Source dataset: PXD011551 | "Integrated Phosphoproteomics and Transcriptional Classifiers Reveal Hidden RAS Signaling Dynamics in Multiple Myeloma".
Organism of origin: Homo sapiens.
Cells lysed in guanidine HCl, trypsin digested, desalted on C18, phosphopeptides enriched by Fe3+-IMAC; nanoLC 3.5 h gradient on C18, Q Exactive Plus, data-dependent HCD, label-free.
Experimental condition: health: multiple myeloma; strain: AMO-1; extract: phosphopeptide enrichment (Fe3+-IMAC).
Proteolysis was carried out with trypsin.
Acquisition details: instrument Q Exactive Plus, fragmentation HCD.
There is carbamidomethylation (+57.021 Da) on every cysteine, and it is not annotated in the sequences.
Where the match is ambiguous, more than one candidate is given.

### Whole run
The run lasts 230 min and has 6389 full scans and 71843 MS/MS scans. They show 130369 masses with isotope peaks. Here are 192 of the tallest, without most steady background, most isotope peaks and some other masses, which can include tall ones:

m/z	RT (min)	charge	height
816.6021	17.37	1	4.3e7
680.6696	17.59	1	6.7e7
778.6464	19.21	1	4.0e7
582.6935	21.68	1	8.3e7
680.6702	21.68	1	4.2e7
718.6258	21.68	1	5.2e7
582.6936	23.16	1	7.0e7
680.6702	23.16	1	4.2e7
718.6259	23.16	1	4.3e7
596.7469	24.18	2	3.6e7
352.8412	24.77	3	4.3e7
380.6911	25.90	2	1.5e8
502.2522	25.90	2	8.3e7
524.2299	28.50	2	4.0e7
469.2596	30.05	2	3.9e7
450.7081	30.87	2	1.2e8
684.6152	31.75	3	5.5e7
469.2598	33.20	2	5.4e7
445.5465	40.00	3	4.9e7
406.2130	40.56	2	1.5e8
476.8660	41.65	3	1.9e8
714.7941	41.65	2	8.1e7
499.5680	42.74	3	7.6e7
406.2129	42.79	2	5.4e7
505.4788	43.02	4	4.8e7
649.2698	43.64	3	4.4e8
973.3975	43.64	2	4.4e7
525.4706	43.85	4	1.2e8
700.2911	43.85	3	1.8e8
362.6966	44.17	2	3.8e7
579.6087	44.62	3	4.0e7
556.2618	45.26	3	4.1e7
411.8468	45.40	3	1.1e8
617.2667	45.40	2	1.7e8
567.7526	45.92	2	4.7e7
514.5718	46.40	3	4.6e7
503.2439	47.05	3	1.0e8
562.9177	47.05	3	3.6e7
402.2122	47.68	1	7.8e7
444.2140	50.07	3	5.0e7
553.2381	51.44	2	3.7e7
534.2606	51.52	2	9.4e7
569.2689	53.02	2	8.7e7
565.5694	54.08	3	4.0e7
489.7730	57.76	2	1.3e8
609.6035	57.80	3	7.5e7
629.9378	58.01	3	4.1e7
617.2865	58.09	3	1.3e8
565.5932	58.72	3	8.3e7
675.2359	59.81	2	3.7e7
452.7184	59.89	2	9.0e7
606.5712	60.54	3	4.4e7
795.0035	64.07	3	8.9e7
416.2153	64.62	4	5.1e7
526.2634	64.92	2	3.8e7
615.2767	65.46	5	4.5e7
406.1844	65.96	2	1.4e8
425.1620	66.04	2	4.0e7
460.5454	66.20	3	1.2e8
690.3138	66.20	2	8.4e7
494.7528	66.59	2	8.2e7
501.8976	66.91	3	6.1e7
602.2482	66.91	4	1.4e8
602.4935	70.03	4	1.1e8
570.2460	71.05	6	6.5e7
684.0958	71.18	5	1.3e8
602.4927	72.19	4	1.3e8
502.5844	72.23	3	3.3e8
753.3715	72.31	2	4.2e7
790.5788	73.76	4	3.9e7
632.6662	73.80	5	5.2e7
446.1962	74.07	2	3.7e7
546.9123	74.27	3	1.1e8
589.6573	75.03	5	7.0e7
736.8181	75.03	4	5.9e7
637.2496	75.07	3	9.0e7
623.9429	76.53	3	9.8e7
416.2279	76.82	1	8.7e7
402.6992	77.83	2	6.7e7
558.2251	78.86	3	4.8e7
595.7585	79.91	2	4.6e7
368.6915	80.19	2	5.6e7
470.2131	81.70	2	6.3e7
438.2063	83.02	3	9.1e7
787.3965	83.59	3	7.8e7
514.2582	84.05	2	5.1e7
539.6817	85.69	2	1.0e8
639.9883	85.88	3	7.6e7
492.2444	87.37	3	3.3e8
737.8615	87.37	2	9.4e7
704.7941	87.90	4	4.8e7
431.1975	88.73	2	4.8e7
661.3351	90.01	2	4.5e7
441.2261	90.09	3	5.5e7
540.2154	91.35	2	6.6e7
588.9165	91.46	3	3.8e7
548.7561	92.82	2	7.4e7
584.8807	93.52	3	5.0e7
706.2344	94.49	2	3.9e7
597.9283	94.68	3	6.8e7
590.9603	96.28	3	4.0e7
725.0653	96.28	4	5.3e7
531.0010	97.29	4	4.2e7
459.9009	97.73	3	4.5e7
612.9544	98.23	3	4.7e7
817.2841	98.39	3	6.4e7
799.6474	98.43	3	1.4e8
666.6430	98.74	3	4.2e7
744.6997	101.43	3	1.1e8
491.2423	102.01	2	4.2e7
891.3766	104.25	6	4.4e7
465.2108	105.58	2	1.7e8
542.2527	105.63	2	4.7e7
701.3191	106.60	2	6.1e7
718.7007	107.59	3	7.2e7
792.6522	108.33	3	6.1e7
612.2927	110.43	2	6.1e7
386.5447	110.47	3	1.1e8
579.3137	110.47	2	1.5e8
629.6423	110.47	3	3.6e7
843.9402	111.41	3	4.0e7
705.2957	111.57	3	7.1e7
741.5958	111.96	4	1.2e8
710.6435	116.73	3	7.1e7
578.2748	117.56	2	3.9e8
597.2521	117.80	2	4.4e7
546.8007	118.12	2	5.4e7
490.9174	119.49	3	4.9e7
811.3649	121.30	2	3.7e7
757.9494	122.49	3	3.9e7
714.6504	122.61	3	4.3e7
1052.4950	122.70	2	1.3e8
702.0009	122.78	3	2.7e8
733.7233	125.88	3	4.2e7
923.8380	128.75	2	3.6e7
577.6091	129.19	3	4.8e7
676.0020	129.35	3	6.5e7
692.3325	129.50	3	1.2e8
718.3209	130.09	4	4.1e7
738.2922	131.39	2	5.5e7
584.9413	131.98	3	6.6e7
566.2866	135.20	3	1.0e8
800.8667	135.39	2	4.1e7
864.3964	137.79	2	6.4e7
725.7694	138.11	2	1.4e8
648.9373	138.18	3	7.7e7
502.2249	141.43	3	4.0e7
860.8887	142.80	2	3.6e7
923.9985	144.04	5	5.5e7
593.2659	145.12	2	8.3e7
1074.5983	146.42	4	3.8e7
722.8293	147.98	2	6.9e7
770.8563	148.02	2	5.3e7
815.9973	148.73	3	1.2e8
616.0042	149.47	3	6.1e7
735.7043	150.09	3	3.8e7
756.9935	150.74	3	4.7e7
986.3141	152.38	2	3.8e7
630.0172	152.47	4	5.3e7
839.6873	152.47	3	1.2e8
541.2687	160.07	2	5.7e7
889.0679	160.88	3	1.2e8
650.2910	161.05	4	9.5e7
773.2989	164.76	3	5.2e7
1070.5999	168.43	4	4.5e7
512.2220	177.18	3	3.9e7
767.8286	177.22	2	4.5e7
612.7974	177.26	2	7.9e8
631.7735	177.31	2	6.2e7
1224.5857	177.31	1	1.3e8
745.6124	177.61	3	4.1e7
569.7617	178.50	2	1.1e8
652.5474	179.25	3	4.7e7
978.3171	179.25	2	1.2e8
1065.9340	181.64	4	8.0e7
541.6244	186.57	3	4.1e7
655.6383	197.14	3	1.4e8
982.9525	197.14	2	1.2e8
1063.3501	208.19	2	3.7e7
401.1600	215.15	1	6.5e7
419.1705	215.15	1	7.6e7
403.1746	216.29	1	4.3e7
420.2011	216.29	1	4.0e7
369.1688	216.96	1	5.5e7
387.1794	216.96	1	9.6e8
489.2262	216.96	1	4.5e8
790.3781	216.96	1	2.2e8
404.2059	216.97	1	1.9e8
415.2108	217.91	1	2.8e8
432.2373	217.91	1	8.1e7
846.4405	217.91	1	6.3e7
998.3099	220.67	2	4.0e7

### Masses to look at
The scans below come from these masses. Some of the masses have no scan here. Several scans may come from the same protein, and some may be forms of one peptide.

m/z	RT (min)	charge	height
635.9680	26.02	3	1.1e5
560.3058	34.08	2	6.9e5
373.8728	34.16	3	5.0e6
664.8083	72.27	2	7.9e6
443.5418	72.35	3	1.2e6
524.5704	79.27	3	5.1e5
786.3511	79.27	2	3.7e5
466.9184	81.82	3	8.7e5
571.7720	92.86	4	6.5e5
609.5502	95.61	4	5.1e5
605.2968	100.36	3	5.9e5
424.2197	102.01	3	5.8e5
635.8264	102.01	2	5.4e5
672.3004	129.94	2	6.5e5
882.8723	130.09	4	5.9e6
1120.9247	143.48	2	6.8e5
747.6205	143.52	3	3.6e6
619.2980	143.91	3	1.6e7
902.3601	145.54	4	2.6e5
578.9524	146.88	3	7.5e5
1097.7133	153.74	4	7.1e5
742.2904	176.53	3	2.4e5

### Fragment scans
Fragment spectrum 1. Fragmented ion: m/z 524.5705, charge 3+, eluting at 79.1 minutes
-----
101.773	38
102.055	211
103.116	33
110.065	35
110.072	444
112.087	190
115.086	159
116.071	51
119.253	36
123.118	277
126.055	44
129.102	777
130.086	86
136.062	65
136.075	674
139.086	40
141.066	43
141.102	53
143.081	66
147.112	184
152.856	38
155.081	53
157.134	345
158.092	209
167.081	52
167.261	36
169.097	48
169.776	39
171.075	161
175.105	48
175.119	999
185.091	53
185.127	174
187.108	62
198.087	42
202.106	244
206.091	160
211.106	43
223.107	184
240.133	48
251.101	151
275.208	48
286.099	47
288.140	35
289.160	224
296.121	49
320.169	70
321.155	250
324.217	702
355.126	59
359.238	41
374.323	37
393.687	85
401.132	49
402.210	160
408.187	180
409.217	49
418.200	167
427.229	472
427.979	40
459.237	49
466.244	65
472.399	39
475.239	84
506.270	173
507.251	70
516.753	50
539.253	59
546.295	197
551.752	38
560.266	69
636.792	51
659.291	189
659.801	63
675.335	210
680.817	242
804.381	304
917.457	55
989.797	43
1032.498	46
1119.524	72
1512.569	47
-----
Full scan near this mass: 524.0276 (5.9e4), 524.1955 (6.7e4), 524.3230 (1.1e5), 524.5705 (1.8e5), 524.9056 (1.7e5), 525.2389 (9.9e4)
Rank 1: LAS[+79.9663]TSDIEEKENR
Probability: 85%
Next best: LAST[+79.9663]SDIEEKENR (prob. 10%)
The fragments leave the site open.
Fragment annotation, taking the likeliest candidate: 102.055 imm(E); 112.087 imm(R-NH3); 157.134 a2; 158.092 y1-NH3; 175.119 y1; 185.127 b2; 289.160 y2; 393.687 y6-H2O++; 418.200 y3; 459.237 y7++; 516.753 y8++; 546.295 y4; 551.752 y9-NH3++; 560.266 y9++; 675.335 y5; 680.817 y12-H3PO4++; 804.381 y6; 917.457 y7; 1032.498 y8; 1119.524 y9

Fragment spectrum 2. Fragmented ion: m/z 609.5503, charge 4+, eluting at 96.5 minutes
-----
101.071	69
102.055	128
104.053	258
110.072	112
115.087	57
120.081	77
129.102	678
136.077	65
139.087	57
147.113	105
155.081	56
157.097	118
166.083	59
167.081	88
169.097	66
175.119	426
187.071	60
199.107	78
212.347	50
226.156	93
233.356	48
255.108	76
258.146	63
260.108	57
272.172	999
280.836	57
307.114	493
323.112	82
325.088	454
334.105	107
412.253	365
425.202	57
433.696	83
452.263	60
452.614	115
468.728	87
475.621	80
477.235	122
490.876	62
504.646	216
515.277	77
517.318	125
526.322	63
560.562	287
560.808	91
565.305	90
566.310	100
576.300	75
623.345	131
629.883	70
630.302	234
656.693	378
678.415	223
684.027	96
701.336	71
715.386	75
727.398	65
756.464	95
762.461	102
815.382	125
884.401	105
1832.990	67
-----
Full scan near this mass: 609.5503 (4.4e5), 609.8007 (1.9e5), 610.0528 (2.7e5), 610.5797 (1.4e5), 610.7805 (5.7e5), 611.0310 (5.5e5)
Rank 1: RVGMADANS[+79.9663]PPKPLSKPRT[+79.9663]PR
Probability: 75%
Next best: RVGMADANS[+79.9663]PPKPLS[+79.9663]KPRTPR (prob. 25%)
The fragments leave the site open.
Fragment annotation, taking the likeliest candidate: 104.053 imm(M); 175.119 y1; 258.146 b5++; 260.108 internal GMA; 272.172 y2; 412.253 y7-H3PO4++; 515.277 b5; 517.318 y9-H3PO4++; 566.310 y9++; 629.883 y11-H3PO4++; 630.302 b6; 678.415 y12-H3PO4++; 701.336 b7; 727.398 y12++; 815.382 b8; 884.401 b9-H3PO4

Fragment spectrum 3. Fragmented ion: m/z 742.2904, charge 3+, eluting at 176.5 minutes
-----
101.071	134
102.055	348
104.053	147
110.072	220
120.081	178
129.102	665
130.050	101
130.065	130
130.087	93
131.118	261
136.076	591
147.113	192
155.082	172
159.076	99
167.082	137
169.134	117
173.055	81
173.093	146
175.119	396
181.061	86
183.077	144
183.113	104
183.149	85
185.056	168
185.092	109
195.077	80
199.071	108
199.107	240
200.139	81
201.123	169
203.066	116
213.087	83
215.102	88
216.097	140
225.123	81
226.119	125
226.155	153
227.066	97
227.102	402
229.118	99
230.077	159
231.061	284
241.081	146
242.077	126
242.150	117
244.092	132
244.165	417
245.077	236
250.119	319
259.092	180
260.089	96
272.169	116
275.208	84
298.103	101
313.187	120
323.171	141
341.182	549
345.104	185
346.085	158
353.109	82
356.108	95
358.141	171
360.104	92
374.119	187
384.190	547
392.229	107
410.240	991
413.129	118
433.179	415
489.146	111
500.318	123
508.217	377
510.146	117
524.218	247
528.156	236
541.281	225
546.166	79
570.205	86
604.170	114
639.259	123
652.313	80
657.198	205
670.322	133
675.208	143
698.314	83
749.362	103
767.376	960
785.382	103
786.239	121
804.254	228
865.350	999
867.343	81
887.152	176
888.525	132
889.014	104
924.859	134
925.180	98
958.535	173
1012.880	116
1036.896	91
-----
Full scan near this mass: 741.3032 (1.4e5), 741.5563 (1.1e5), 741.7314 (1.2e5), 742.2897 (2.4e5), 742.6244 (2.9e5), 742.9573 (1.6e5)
Rank 1: EADDDEEVDDNIPEMPS[+79.9663]PK
Probability: 99%
Fragment annotation: 102.055 a1; 104.053 imm(M); 129.102 y1-H2O; 130.087 y1-NH3; 147.113 y1; 173.093 a2; 183.077 b2-H2O; 226.155 y2-H2O; 244.165 y2; 298.103 b3-H2O; 313.187 y3-H3PO4; 345.104 internal DDN; 346.085 internal DDD; 356.108 internal DEE-H2O; 358.141 internal PEM; 360.104 internal DDE; 374.119 internal DEE; 384.190 y7-H3PO4++; 410.240 y4-H3PO4; 413.129 b4-H2O; 433.179 y7++; 489.146 internal DDEE; 508.217 y4; 528.156 b5-H2O; 541.281 y5-H3PO4; 546.166 b5; 639.259 y5; 657.198 b6-H2O; 670.322 y6-H3PO4; 675.208 b6; 767.376 y7-H3PO4; 786.239 b7-H2O; 804.254 b7; 865.350 y7; 1012.880 y17++

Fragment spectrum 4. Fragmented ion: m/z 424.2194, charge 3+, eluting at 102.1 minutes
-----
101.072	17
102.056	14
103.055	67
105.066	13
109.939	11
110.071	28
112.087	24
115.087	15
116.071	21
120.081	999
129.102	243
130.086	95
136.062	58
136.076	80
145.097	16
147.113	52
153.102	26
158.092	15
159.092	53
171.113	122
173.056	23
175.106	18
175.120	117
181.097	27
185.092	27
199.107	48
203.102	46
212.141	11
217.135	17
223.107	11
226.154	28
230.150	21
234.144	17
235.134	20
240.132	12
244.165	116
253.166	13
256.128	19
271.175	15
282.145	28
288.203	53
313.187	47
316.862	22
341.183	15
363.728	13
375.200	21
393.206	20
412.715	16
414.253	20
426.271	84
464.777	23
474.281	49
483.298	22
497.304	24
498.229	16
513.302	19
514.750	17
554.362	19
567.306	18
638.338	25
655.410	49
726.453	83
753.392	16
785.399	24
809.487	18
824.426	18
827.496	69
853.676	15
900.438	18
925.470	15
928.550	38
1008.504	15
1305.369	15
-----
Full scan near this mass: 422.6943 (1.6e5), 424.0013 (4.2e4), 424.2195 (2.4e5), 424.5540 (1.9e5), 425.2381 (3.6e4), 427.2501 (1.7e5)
Rank 1: FPTTATKIS[+79.9663]PK
Probability: 99%
Fragment annotation: 120.081 imm(F); 129.102 y1-H2O; 130.086 y1-NH3; 147.113 y1; 171.113 internal PT-CO; 175.106 internal TT-CO; 181.097 internal PT-H2O; 185.092 internal TT-H2O; 199.107 internal PT; 203.102 internal TT; 212.141 internal TK-H2O; 217.135 a2; 226.154 y2-H2O; 230.150 internal TK; 244.165 y2; 313.187 y3-H3PO4; 363.728 y7-H3PO4++; 412.715 y7++; 414.253 y8-H3PO4++; 426.271 y4-H3PO4; 464.777 y9-H3PO4++; 513.302 y10-H3PO4++; 554.362 y5-H3PO4; 655.410 y6-H3PO4; 726.453 y7-H3PO4; 753.392 y6; 824.426 y7; 827.496 y8-H3PO4; 925.470 y8; 928.550 y9-H3PO4; 1008.504 y9-H2O

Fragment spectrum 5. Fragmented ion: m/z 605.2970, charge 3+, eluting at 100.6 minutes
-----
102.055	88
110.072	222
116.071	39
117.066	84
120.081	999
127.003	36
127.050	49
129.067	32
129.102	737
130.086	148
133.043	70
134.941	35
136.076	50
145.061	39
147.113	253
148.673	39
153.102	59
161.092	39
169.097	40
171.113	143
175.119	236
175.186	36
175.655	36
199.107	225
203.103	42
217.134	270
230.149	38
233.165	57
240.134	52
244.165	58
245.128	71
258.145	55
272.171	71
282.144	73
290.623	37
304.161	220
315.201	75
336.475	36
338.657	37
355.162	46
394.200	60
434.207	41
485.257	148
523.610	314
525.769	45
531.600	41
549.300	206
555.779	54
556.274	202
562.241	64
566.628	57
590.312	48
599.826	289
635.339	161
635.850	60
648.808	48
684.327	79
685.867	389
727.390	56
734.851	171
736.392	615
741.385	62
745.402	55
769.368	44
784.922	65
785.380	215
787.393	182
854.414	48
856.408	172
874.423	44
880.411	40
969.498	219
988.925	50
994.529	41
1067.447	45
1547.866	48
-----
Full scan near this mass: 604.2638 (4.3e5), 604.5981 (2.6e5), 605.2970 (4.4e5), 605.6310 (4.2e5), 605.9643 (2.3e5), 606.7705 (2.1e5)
Rank 1: FPTTATKIS[+79.9663]PKEEER
Probability: 99%
Fragment annotation: 102.055 imm(E); 120.081 imm(F); 171.113 internal PT-CO; 175.119 y1; 199.107 internal PT; 203.103 internal TT; 217.134 a2; 230.149 internal TK; 240.134 internal KE-H2O; 245.128 b2; 258.145 internal KE; 304.161 y2; 394.200 y6++; 485.257 y8-H3PO4++; 549.300 y9-H3PO4++; 556.274 y14+++; 562.241 y4; 599.826 y10-H3PO4++; 635.339 y11-H3PO4++; 648.808 y10++; 684.327 y11++; 685.867 y12-H3PO4++; 734.851 y12++; 736.392 y13-H3PO4++; 784.922 y14-H3PO4++; 785.380 y13++; 787.393 y6; 856.408 y7-H3PO4; 969.498 y8-H3PO4

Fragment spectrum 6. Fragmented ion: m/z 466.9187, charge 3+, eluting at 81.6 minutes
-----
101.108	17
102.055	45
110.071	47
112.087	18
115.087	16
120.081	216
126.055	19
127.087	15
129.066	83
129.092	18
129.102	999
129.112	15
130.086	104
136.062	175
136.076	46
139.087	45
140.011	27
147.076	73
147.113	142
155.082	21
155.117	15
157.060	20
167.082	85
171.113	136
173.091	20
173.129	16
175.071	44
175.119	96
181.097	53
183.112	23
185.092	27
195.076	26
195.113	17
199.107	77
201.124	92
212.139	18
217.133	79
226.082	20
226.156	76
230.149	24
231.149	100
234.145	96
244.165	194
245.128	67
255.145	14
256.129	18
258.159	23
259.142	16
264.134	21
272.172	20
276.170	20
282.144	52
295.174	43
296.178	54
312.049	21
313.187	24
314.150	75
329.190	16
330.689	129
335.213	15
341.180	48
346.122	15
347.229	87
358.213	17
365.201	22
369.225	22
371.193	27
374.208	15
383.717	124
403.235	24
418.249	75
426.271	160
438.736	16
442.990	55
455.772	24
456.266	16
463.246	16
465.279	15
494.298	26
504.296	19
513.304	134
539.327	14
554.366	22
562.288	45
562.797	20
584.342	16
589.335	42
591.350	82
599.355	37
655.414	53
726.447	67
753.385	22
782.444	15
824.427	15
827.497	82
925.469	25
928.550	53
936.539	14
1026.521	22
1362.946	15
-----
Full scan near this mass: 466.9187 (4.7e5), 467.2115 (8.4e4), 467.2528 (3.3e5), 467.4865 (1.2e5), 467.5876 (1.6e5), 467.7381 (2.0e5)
Against scan 4, the neutral mass is about 128.10 Da heavier. Recurring here: that scan's y1, y2, y6, y7 and y8.
Rank 1: KFPTTATKIS[+79.9663]PK
Probability: 99%
Fragment annotation: 101.108 a1; 120.081 imm(F); 129.102 y1-H2O; 130.086 y1-NH3; 147.113 y1; 226.156 y2-H2O; 244.165 y2; 258.159 b2-H2O; 259.142 b2-NH3; 276.170 b2; 313.187 y3-H3PO4; 365.201 b7-H2O++; 371.193 internal PTTA; 374.208 b7++; 426.271 y4-H3PO4; 456.266 b4-H2O; 463.246 y8++; 513.304 y10-H3PO4++; 554.366 y5-H3PO4; 562.288 y10++; 655.414 y6-H3PO4; 726.447 y7-H3PO4; 753.385 y6; 824.427 y7; 827.497 y8-H3PO4; 925.469 y8; 928.550 y9-H3PO4; 1026.521 y9

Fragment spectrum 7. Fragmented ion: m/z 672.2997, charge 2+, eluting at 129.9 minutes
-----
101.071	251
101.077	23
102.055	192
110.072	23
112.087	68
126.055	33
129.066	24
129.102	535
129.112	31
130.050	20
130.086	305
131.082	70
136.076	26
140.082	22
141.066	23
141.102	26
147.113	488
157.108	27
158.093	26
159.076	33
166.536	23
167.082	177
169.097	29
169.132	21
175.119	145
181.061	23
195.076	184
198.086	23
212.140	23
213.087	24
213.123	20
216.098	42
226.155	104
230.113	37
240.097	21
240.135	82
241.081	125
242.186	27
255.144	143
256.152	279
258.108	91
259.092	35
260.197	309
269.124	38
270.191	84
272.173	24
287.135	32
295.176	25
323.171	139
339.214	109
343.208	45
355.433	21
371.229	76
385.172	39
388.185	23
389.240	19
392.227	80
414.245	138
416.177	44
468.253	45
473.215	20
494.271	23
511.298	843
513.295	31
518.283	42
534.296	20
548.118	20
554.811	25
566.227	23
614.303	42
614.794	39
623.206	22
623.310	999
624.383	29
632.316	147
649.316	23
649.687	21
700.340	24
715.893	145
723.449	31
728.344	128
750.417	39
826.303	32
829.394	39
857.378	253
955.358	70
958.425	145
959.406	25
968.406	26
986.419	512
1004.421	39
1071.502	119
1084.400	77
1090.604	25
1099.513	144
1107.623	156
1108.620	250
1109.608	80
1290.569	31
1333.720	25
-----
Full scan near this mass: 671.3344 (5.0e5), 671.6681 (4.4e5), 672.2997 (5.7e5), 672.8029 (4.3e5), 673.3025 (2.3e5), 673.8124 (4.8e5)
Rank 1: RIS[+79.9663]EMEEELK
Probability: 99%
Fragment annotation: 102.055 imm(E); 112.087 imm(R-NH3); 129.102 y1-H2O; 129.112 a1; 130.086 y1-NH3; 147.113 y1; 242.186 y2-H2O; 260.197 y2; 270.191 b2; 339.214 b3-H3PO4; 371.229 y3-H2O; 389.240 y3; 468.253 b4-H3PO4; 518.283 y4; 566.227 b4; 623.310 precursor-H3PO4++; 728.344 b6-H3PO4; 857.378 b7-H3PO4; 955.358 b7; 986.419 b8-H3PO4; 1084.400 b8; 1099.513 b9-H3PO4

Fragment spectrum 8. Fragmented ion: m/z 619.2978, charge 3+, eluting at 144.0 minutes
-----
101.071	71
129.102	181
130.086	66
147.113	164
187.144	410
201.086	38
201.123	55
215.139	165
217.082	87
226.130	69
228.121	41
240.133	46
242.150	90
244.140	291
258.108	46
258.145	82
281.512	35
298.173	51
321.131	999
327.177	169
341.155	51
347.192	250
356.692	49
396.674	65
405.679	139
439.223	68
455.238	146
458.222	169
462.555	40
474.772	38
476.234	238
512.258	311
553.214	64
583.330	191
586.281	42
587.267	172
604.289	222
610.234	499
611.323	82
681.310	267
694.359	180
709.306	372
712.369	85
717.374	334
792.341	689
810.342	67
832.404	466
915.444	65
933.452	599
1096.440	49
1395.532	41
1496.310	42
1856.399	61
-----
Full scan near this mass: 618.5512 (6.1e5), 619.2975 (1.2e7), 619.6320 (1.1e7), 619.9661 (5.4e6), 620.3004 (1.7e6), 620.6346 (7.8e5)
Rank 1: RST[+79.9663]QGVTLTDLQEAEK
Probability: 55%
Next best: RS[+79.9663]TQGVTLTDLQEAEK (prob. 45%)
The fragments leave the site open.
Fragment annotation, taking the likeliest candidate: 101.071 imm(Q); 129.102 y1-H2O; 130.086 y1-NH3; 147.113 y1; 187.144 internal TL-CO; 201.086 internal EA; 201.123 internal VT; 215.139 internal TL; 217.082 internal TD; 226.130 b2-H2O; 228.121 b4-H3PO4++; 242.150 internal LQ; 244.140 b2; 258.108 internal QE; 258.145 y2-H2O; 327.177 b3-H3PO4; 347.192 y3; 356.692 b7-H3PO4++; 396.674 b7-H2O++; 405.679 b7++; 455.238 b4-H3PO4; 458.222 y4-H2O; 476.234 y4; 512.258 b5-H3PO4; 553.214 b4; 586.281 y5-H2O; 587.267 y5-NH3; 604.289 y5; 610.234 b5; 611.323 b6-H3PO4; 681.310 a6; 709.306 b6; 712.369 b7-H3PO4; 717.374 y6; 792.341 b7-H2O; 832.404 y7; 915.444 y8-H2O; 933.452 y8

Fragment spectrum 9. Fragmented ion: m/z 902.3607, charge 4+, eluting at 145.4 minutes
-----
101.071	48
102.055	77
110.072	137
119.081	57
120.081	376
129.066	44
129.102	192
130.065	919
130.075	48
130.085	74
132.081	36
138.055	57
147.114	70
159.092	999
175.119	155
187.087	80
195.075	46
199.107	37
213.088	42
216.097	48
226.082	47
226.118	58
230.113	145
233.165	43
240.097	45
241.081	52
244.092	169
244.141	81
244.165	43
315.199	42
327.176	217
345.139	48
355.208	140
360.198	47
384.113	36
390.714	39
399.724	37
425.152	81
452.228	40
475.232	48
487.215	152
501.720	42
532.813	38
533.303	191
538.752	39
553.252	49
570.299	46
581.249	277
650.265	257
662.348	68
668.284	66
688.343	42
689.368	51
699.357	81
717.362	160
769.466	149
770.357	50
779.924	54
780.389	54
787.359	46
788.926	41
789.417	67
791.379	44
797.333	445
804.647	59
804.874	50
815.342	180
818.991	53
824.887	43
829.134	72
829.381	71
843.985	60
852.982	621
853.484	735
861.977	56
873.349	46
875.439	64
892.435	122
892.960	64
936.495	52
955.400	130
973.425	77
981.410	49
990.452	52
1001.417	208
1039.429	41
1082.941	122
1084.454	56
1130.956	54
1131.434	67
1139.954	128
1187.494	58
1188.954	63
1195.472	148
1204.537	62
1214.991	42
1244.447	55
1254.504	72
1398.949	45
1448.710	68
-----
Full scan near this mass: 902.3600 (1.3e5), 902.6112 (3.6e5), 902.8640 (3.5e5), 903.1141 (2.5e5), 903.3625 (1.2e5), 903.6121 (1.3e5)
Rank 1: RST[+79.9663]GVSFWTQDSDENEQEQQS[+79.9663]DTEEGSNKK
Probability: 55%
Next best: RS[+79.9663]TGVSFWTQDSDENEQEQQS[+79.9663]DTEEGSNKK (prob. 35%)
The fragments leave the site open.
Fragment annotation, taking the likeliest candidate: 101.071 imm(Q); 102.055 imm(E); 120.081 imm(F); 129.102 y1-H2O; 130.085 y1-NH3; 147.114 y1; 159.092 imm(W); 216.097 internal QD-CO; 230.113 internal TQ; 244.092 internal QD; 244.141 b2; 327.176 b3-H3PO4; 345.139 internal TQD; 425.152 b3; 452.228 b8-H3PO4++; 533.303 y5; 538.752 y10-H3PO4++; 553.252 a5; 570.299 b6-H3PO4; 581.249 b5; 650.265 b6-H2O; 662.348 y6; 668.284 b6; 717.362 b7-H3PO4; 791.379 y7; 797.333 b7-H2O; 815.342 b7; 892.435 y8; 973.425 a8; 981.410 y17-H3PO4++; 990.452 y9-NH3; 1001.417 b8; 1084.454 b9-H2O; 1131.434 y19++; 1139.954 y20-H3PO4++; 1188.954 y20++; 1204.537 y11-H3PO4; 1244.447 y21-NH3++; 1254.504 y22-H3PO4++

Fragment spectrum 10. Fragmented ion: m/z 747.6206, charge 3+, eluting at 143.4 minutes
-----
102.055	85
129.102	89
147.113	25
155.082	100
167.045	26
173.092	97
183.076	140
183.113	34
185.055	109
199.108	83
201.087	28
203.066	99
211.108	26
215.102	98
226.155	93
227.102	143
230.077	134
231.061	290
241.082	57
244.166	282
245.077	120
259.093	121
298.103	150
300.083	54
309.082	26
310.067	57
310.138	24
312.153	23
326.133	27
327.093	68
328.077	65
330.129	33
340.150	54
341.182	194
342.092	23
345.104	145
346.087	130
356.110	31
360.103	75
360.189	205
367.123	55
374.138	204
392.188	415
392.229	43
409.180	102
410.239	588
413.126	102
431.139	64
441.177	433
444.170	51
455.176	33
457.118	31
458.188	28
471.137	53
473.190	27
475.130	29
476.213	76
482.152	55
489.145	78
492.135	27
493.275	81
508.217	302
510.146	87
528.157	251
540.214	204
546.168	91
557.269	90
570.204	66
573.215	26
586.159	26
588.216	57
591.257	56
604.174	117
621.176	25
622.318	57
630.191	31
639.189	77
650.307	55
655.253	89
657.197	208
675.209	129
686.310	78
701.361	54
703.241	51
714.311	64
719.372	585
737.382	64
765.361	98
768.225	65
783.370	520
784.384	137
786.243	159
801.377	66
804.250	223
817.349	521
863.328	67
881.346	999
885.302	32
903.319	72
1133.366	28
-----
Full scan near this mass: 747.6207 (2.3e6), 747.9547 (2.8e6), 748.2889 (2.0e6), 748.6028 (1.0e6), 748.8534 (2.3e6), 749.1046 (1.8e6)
Relative to scan 3, this peptide measures about 15.99 Da heavier. Recurring here: scan 3's b5, b6, b7, y1, y2 and y4. Shifted by that mass, divided by the ion's charge: scan 3's y5 to 655.253, y7 to 881.346, y7++ to 441.177.
Rank 1: EADDDEEVDDNIPEM[+15.9949]PS[+79.9663]PK
Probability: 99%
Fragment annotation: 102.055 a1; 129.102 y1-H2O; 147.113 y1; 173.092 a2; 183.076 b2-H2O; 199.108 internal PE-CO; 201.087 b2; 203.066 internal DD-CO; 215.102 internal VD; 226.155 y2-H2O; 227.102 internal PE; 230.077 internal DN; 231.061 internal DD; 241.082 internal EE-H2O; 244.166 y2; 245.077 internal DE; 259.093 internal EE; 298.103 b3-H2O; 330.129 internal VDD; 342.092 internal DDE-H2O; 345.104 internal DDN; 346.087 internal DDD; 360.103 internal DDE; 374.138 internal PEM[+15.9949]; 392.188 y7-H3PO4++; 409.180 y7-CH4SO++; 410.239 y4-H3PO4; 413.126 b4-H2O; 431.139 b4; 441.177 y7++; 444.170 internal VDDN; 458.188 internal DDNI; 473.190 internal DEEV; 475.130 internal DDDE; 489.145 internal DDEE; 508.217 y4; 528.157 b5-H2O; 546.168 b5; 557.269 y5-H3PO4; 591.257 y5-CH4SO; 655.253 y5; 657.197 b6-H2O; 675.209 b6; 686.310 y6-H3PO4; 783.370 y7-H3PO4; 786.243 b7-H2O; 804.250 b7; 817.349 y7-CH4SO; 863.328 y7-H2O; 881.346 y7; 885.302 b8-H2O; 903.319 b8; 1133.366 b10

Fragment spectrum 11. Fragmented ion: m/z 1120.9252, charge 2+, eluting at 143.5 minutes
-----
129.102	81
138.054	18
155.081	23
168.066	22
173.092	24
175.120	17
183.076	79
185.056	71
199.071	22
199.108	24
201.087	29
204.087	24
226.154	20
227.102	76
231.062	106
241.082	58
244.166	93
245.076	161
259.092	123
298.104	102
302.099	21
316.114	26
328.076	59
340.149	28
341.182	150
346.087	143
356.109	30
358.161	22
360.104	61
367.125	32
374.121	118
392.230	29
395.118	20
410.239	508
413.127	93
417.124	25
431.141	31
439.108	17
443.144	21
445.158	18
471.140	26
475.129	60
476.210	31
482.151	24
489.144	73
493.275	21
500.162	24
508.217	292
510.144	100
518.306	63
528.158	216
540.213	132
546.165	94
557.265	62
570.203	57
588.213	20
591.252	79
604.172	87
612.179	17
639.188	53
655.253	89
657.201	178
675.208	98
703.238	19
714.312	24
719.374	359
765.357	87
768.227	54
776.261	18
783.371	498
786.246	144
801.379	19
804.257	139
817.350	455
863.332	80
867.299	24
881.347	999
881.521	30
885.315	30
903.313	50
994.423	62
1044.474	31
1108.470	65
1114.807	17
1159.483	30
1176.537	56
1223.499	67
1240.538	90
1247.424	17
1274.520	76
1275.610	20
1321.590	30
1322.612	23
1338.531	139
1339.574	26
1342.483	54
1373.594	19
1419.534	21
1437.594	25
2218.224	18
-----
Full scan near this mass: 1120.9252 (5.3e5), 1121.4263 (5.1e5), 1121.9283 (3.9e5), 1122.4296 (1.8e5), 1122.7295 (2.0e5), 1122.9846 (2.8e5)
Same neutral mass as scan 10, in a different charge state and at about the same time. Shared peaks include scan 10's b5, b6, b7, b8, y2, y4, y5 and y7.
Rank 1: EADDDEEVDDNIPEM[+15.9949]PS[+79.9663]PK
Probability: 99%
Fragment annotation: 129.102 y1-H2O; 173.092 a2; 183.076 b2-H2O; 199.108 internal PE-CO; 201.087 b2; 226.154 y2-H2O; 227.102 internal PE; 231.062 internal DD; 241.082 internal EE-H2O; 244.166 y2; 245.076 internal DE; 259.092 internal EE; 298.104 b3-H2O; 302.099 internal ADD; 316.114 b3; 340.149 internal EEV-H2O; 346.087 internal DDD; 356.109 internal DEE-H2O; 358.161 internal EEV; 360.104 internal DDE; 374.121 internal DEE; 410.239 y4-H3PO4; 413.127 b4-H2O; 417.124 internal ADDD; 431.141 b4; 475.129 internal DDDE; 489.144 internal DDEE; 508.217 y4; 528.158 b5-H2O; 546.165 b5; 557.265 y5-H3PO4; 591.252 y5-CH4SO; 655.253 y5; 657.201 b6-H2O; 675.208 b6; 776.261 a7; 783.371 y7-H3PO4; 786.246 b7-H2O; 804.257 b7; 817.350 y7-CH4SO; 863.332 y7-H2O; 881.347 y7; 885.315 b8-H2O; 903.313 b8; 994.423 y8; 1044.474 y9-CH4SO; 1108.470 y9; 1223.499 y10; 1240.538 y11-H3PO4; 1247.424 b11; 1338.531 y11; 1342.483 b12-H2O; 1373.594 y12-CH4SO; 1437.594 y12

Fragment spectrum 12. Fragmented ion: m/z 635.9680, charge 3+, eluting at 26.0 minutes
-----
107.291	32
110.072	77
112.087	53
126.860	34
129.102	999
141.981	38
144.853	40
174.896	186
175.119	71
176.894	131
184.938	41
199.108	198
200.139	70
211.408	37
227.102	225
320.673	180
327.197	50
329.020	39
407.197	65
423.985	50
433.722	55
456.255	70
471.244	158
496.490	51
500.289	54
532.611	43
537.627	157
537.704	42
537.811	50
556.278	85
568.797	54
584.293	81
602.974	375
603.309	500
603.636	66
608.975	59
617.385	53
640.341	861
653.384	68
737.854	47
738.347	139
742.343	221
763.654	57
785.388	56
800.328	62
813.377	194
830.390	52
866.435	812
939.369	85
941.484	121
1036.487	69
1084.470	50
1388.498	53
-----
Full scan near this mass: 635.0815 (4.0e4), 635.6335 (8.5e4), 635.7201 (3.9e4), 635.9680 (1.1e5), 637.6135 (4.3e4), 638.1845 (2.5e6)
Rank 1: RSKS[+79.9663]DGEAKPEPSPSPR isolated at M+1
Probability: 50%
Next best: RS[+79.9663]KSDGEAKPEPSPSPR isolated at M+1 (prob. 40%)
The fragments leave the site open.
Fragment annotation, taking the likeliest candidate: 112.087 imm(R-NH3); 175.119 y1; 199.108 internal PE-CO; 200.139 internal AK; 227.102 internal PE; 320.673 y6++; 407.197 b8-H3PO4++; 433.722 y8++; 456.255 y4; 471.244 b9-H3PO4++; 556.278 b5-H3PO4; 584.293 b11-H3PO4++; 602.974 precursor-H3PO4+++; 603.309 precursor-H3PO4+++ 13C; 640.341 y6; 742.343 b7-H3PO4; 813.377 b8-H3PO4; 866.435 y8; 941.484 b9-H3PO4

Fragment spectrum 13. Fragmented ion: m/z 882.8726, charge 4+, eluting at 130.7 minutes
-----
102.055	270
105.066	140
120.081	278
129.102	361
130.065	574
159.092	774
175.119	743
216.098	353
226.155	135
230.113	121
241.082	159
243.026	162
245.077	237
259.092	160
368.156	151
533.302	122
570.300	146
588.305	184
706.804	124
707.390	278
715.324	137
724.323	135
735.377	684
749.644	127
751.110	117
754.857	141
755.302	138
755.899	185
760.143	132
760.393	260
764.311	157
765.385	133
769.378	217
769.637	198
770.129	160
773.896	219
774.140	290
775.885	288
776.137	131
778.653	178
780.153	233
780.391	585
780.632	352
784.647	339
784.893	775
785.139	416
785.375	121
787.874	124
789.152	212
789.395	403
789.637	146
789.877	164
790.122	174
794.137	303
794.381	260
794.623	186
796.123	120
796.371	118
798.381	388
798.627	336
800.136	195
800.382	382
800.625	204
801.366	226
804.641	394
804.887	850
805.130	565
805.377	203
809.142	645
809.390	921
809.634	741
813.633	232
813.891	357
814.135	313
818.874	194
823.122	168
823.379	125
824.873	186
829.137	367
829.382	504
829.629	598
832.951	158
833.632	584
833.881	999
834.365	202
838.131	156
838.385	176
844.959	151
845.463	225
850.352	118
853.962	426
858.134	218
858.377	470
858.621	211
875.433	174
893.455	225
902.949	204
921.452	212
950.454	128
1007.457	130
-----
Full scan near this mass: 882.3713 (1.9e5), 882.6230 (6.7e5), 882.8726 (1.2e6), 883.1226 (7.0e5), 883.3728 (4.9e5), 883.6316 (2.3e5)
Rank 1: RSTGVSFWT[+79.9663]QDSDENEQEQQSDTEEGSNKK isolated at M+2
Probability: 30%
Next best: RSTGVSFWTQDSDENEQEQQS[+79.9663]DTEEGSNKK isolated at M+2 (prob. 15%); RSTGVSFWTQDS[+79.9663]DENEQEQQSDTEEGSNKK isolated at M+2 (prob. 10%)
The fragments leave the site open.
Fragment annotation, taking the likeliest candidate: 102.055 imm(E); 120.081 imm(F); 129.102 y1-H2O; 159.092 imm(W); 533.302 y5; 570.300 b6-H2O; 588.305 b6; 735.377 b7; 893.455 a8; 921.452 b8; 1007.457 y9

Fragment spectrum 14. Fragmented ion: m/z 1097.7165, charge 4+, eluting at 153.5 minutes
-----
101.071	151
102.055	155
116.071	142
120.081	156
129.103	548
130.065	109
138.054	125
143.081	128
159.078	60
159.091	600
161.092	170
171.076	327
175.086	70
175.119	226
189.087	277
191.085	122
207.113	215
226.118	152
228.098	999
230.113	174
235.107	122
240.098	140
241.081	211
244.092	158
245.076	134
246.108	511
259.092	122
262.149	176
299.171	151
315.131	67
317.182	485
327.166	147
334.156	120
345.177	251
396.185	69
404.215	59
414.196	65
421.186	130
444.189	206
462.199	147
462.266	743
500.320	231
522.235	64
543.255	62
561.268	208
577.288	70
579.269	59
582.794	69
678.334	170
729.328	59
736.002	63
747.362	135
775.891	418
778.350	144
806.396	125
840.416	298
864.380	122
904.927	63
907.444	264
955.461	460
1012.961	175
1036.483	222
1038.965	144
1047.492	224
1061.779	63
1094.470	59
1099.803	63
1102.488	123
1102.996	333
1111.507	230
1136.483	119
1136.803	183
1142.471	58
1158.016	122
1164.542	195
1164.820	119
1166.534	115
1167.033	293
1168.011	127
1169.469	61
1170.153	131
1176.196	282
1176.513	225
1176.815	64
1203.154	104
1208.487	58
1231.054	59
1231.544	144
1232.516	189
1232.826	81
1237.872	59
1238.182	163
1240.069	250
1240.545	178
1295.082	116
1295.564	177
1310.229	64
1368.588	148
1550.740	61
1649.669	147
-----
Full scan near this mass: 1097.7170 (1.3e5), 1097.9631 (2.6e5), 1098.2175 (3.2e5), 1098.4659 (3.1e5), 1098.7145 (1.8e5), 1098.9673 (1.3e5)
Rank 1: STGVSFWTQDSDENEQEQQS[+79.9663]DTEEGSNKKETQTDSISR
Probability: 90%
Fragment annotation: 101.071 imm(Q); 102.055 imm(E); 120.081 imm(F); 159.091 imm(W); 161.092 a2; 171.076 b2-H2O; 175.119 y1; 189.087 b2; 207.113 internal SF-CO; 228.098 b3-H2O; 230.113 internal TQ; 235.107 internal SF; 241.081 internal EE-H2O; 244.092 internal QD; 245.076 internal DE; 246.108 b3; 259.092 internal EE; 262.149 y2; 317.182 a4; 327.166 b4-H2O; 334.156 internal FW; 345.177 b4; 414.196 b5-H2O; 421.186 internal SFW; 462.266 y4; 522.235 internal SFWT; 561.268 b6-H2O; 577.288 y5; 579.269 b6; 582.794 y10++; 678.334 y6; 775.891 y14++; 806.396 y7; 840.416 y15++; 904.927 y16++; 907.444 y8; 955.461 y17++; 1012.961 y18++; 1036.483 y9; 1047.492 y19-H3PO4++; 1111.507 y20-H3PO4++; 1208.487 y31+++; 1240.069 y22-H3PO4++; 1368.588 y24-H3PO4++

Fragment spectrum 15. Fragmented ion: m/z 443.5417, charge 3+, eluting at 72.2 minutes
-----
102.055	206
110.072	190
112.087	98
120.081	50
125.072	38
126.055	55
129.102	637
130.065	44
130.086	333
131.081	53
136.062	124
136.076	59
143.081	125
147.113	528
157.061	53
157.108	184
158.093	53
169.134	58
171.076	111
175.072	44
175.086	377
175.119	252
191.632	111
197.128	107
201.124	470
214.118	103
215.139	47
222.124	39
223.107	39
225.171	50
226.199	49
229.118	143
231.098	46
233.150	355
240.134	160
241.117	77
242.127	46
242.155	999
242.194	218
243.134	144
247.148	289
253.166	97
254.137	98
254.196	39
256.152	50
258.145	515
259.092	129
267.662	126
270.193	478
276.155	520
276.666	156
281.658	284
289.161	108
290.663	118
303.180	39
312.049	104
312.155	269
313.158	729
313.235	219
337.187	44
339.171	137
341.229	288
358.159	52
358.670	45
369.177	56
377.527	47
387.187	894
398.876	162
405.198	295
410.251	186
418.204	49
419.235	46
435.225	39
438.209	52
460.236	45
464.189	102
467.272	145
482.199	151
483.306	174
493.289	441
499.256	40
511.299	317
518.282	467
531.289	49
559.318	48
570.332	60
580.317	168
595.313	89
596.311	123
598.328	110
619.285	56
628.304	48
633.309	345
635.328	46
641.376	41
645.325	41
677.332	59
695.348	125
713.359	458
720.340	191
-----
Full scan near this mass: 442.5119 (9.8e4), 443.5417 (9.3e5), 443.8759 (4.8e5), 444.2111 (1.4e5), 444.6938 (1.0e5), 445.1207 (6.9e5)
Rank 1: RLAS[+79.9663]TSDIEEK
Probability: 85%
Next best: RLAST[+79.9663]SDIEEK (prob. 10%)
The fragments leave the site open.
Fragment annotation, taking the likeliest candidate: 102.055 imm(E); 112.087 imm(R-NH3); 129.102 y1-H2O; 130.086 y1-NH3; 147.113 y1; 242.194 a2; 253.166 b2-NH3; 256.152 b5-H3PO4++; 258.145 y2-H2O; 270.193 b2; 276.155 y2; 313.235 a3; 341.229 b3; 358.159 internal DIE; 387.187 y3-H2O; 405.198 y3; 410.251 b4-H3PO4; 511.299 b5-H3PO4; 518.282 y4; 598.328 b6-H3PO4; 633.309 y5; 713.359 b7-H3PO4; 720.340 y6

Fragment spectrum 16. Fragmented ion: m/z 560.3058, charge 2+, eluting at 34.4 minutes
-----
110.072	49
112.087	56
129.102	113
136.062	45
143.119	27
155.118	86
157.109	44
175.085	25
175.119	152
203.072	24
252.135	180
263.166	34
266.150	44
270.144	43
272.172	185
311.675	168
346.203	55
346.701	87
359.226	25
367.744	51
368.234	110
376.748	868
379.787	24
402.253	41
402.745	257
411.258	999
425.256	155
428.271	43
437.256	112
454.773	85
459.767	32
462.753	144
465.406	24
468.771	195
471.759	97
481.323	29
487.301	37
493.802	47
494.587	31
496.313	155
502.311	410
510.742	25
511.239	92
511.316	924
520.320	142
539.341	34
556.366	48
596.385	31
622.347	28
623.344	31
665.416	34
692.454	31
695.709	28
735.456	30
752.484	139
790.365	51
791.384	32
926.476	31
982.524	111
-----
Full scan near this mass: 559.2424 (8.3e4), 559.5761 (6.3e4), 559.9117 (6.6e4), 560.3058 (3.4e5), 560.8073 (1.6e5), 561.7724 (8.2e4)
Rank 1: LSS[+79.9663]PVKRPR
Probability: 99%
Fragment annotation: 112.087 imm(R-NH3); 157.109 y1-H2O; 175.119 y1; 270.144 b3-H3PO4; 272.172 y2; 368.234 y6-NH3++; 376.748 y6++; 411.258 y7-H3PO4++; 428.271 y3; 454.773 y8-H3PO4++; 481.323 internal PVKR; 511.316 precursor-H3PO4++; 539.341 y4-NH3; 556.366 y4; 735.456 y6-NH3; 752.484 y6

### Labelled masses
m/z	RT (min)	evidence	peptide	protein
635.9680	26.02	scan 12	RSKS[+79.9663]DGEAKPEPSPSPR isolated at M+1 (site uncertain)	DNMT1
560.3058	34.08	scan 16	LSS[+79.9663]PVKRPR	DNMT1
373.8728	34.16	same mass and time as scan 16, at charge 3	LSS[+79.9663]PVKRPR	DNMT1
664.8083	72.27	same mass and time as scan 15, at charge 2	RLAS[+79.9663]TSDIEEK (site uncertain)	PPP1R12A
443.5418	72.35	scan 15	RLAS[+79.9663]TSDIEEK (site uncertain)	PPP1R12A
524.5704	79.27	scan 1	LAS[+79.9663]TSDIEEKENR (site uncertain)	PPP1R12A
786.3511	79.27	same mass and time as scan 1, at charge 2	LAS[+79.9663]TSDIEEKENR (site uncertain)	PPP1R12A
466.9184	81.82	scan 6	KFPTTATKIS[+79.9663]PK	PPP1R12A
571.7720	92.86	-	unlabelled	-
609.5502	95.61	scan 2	RVGMADANS[+79.9663]PPKPLSKPRT[+79.9663]PR (site uncertain)	DNMT1
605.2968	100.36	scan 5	FPTTATKIS[+79.9663]PKEEER	PPP1R12A
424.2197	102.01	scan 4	FPTTATKIS[+79.9663]PK	PPP1R12A
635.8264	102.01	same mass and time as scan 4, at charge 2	FPTTATKIS[+79.9663]PK	PPP1R12A
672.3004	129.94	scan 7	RIS[+79.9663]EMEEELK	PPP1R12A
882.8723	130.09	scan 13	RSTGVSFWT[+79.9663]QDSDENEQEQQSDTEEGSNKK isolated at M+2 (only a guess)	PPP1R12A, if the peptide is right
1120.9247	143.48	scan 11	EADDDEEVDDNIPEM[+15.9949]PS[+79.9663]PK	DNMT1
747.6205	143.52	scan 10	EADDDEEVDDNIPEM[+15.9949]PS[+79.9663]PK	DNMT1
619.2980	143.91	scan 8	RST[+79.9663]QGVTLTDLQEAEK (site uncertain)	PPP1R12A
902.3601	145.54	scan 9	RST[+79.9663]GVSFWTQDSDENEQEQQS[+79.9663]DTEEGSNKK (site uncertain)	PPP1R12A
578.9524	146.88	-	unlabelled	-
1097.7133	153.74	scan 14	STGVSFWTQDSDENEQEQQS[+79.9663]DTEEGSNKKETQTDSISR	PPP1R12A
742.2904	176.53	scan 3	EADDDEEVDDNIPEMPS[+79.9663]PK	DNMT1

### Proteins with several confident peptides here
- Scans 1, 4, 5, 6, 7, 8, 9, 14 and 15: 9 peptides of Protein phosphatase 1 regulatory subunit 12A (PPP1R12A, O14974). These scans cover residues 413-428, 504-517, 694-709, 851-889 and 993-1002 of its 1030 residues. Scan 13 may belong here too.
- Scans 2, 3, 10, 11, 12 and 16: 4 peptides of DNA (cytosine-5)-methyltransferase 1 (DNMT1, P26358). These scans cover residues 119-156, 698-716 and 952-960 of its 1616 residues.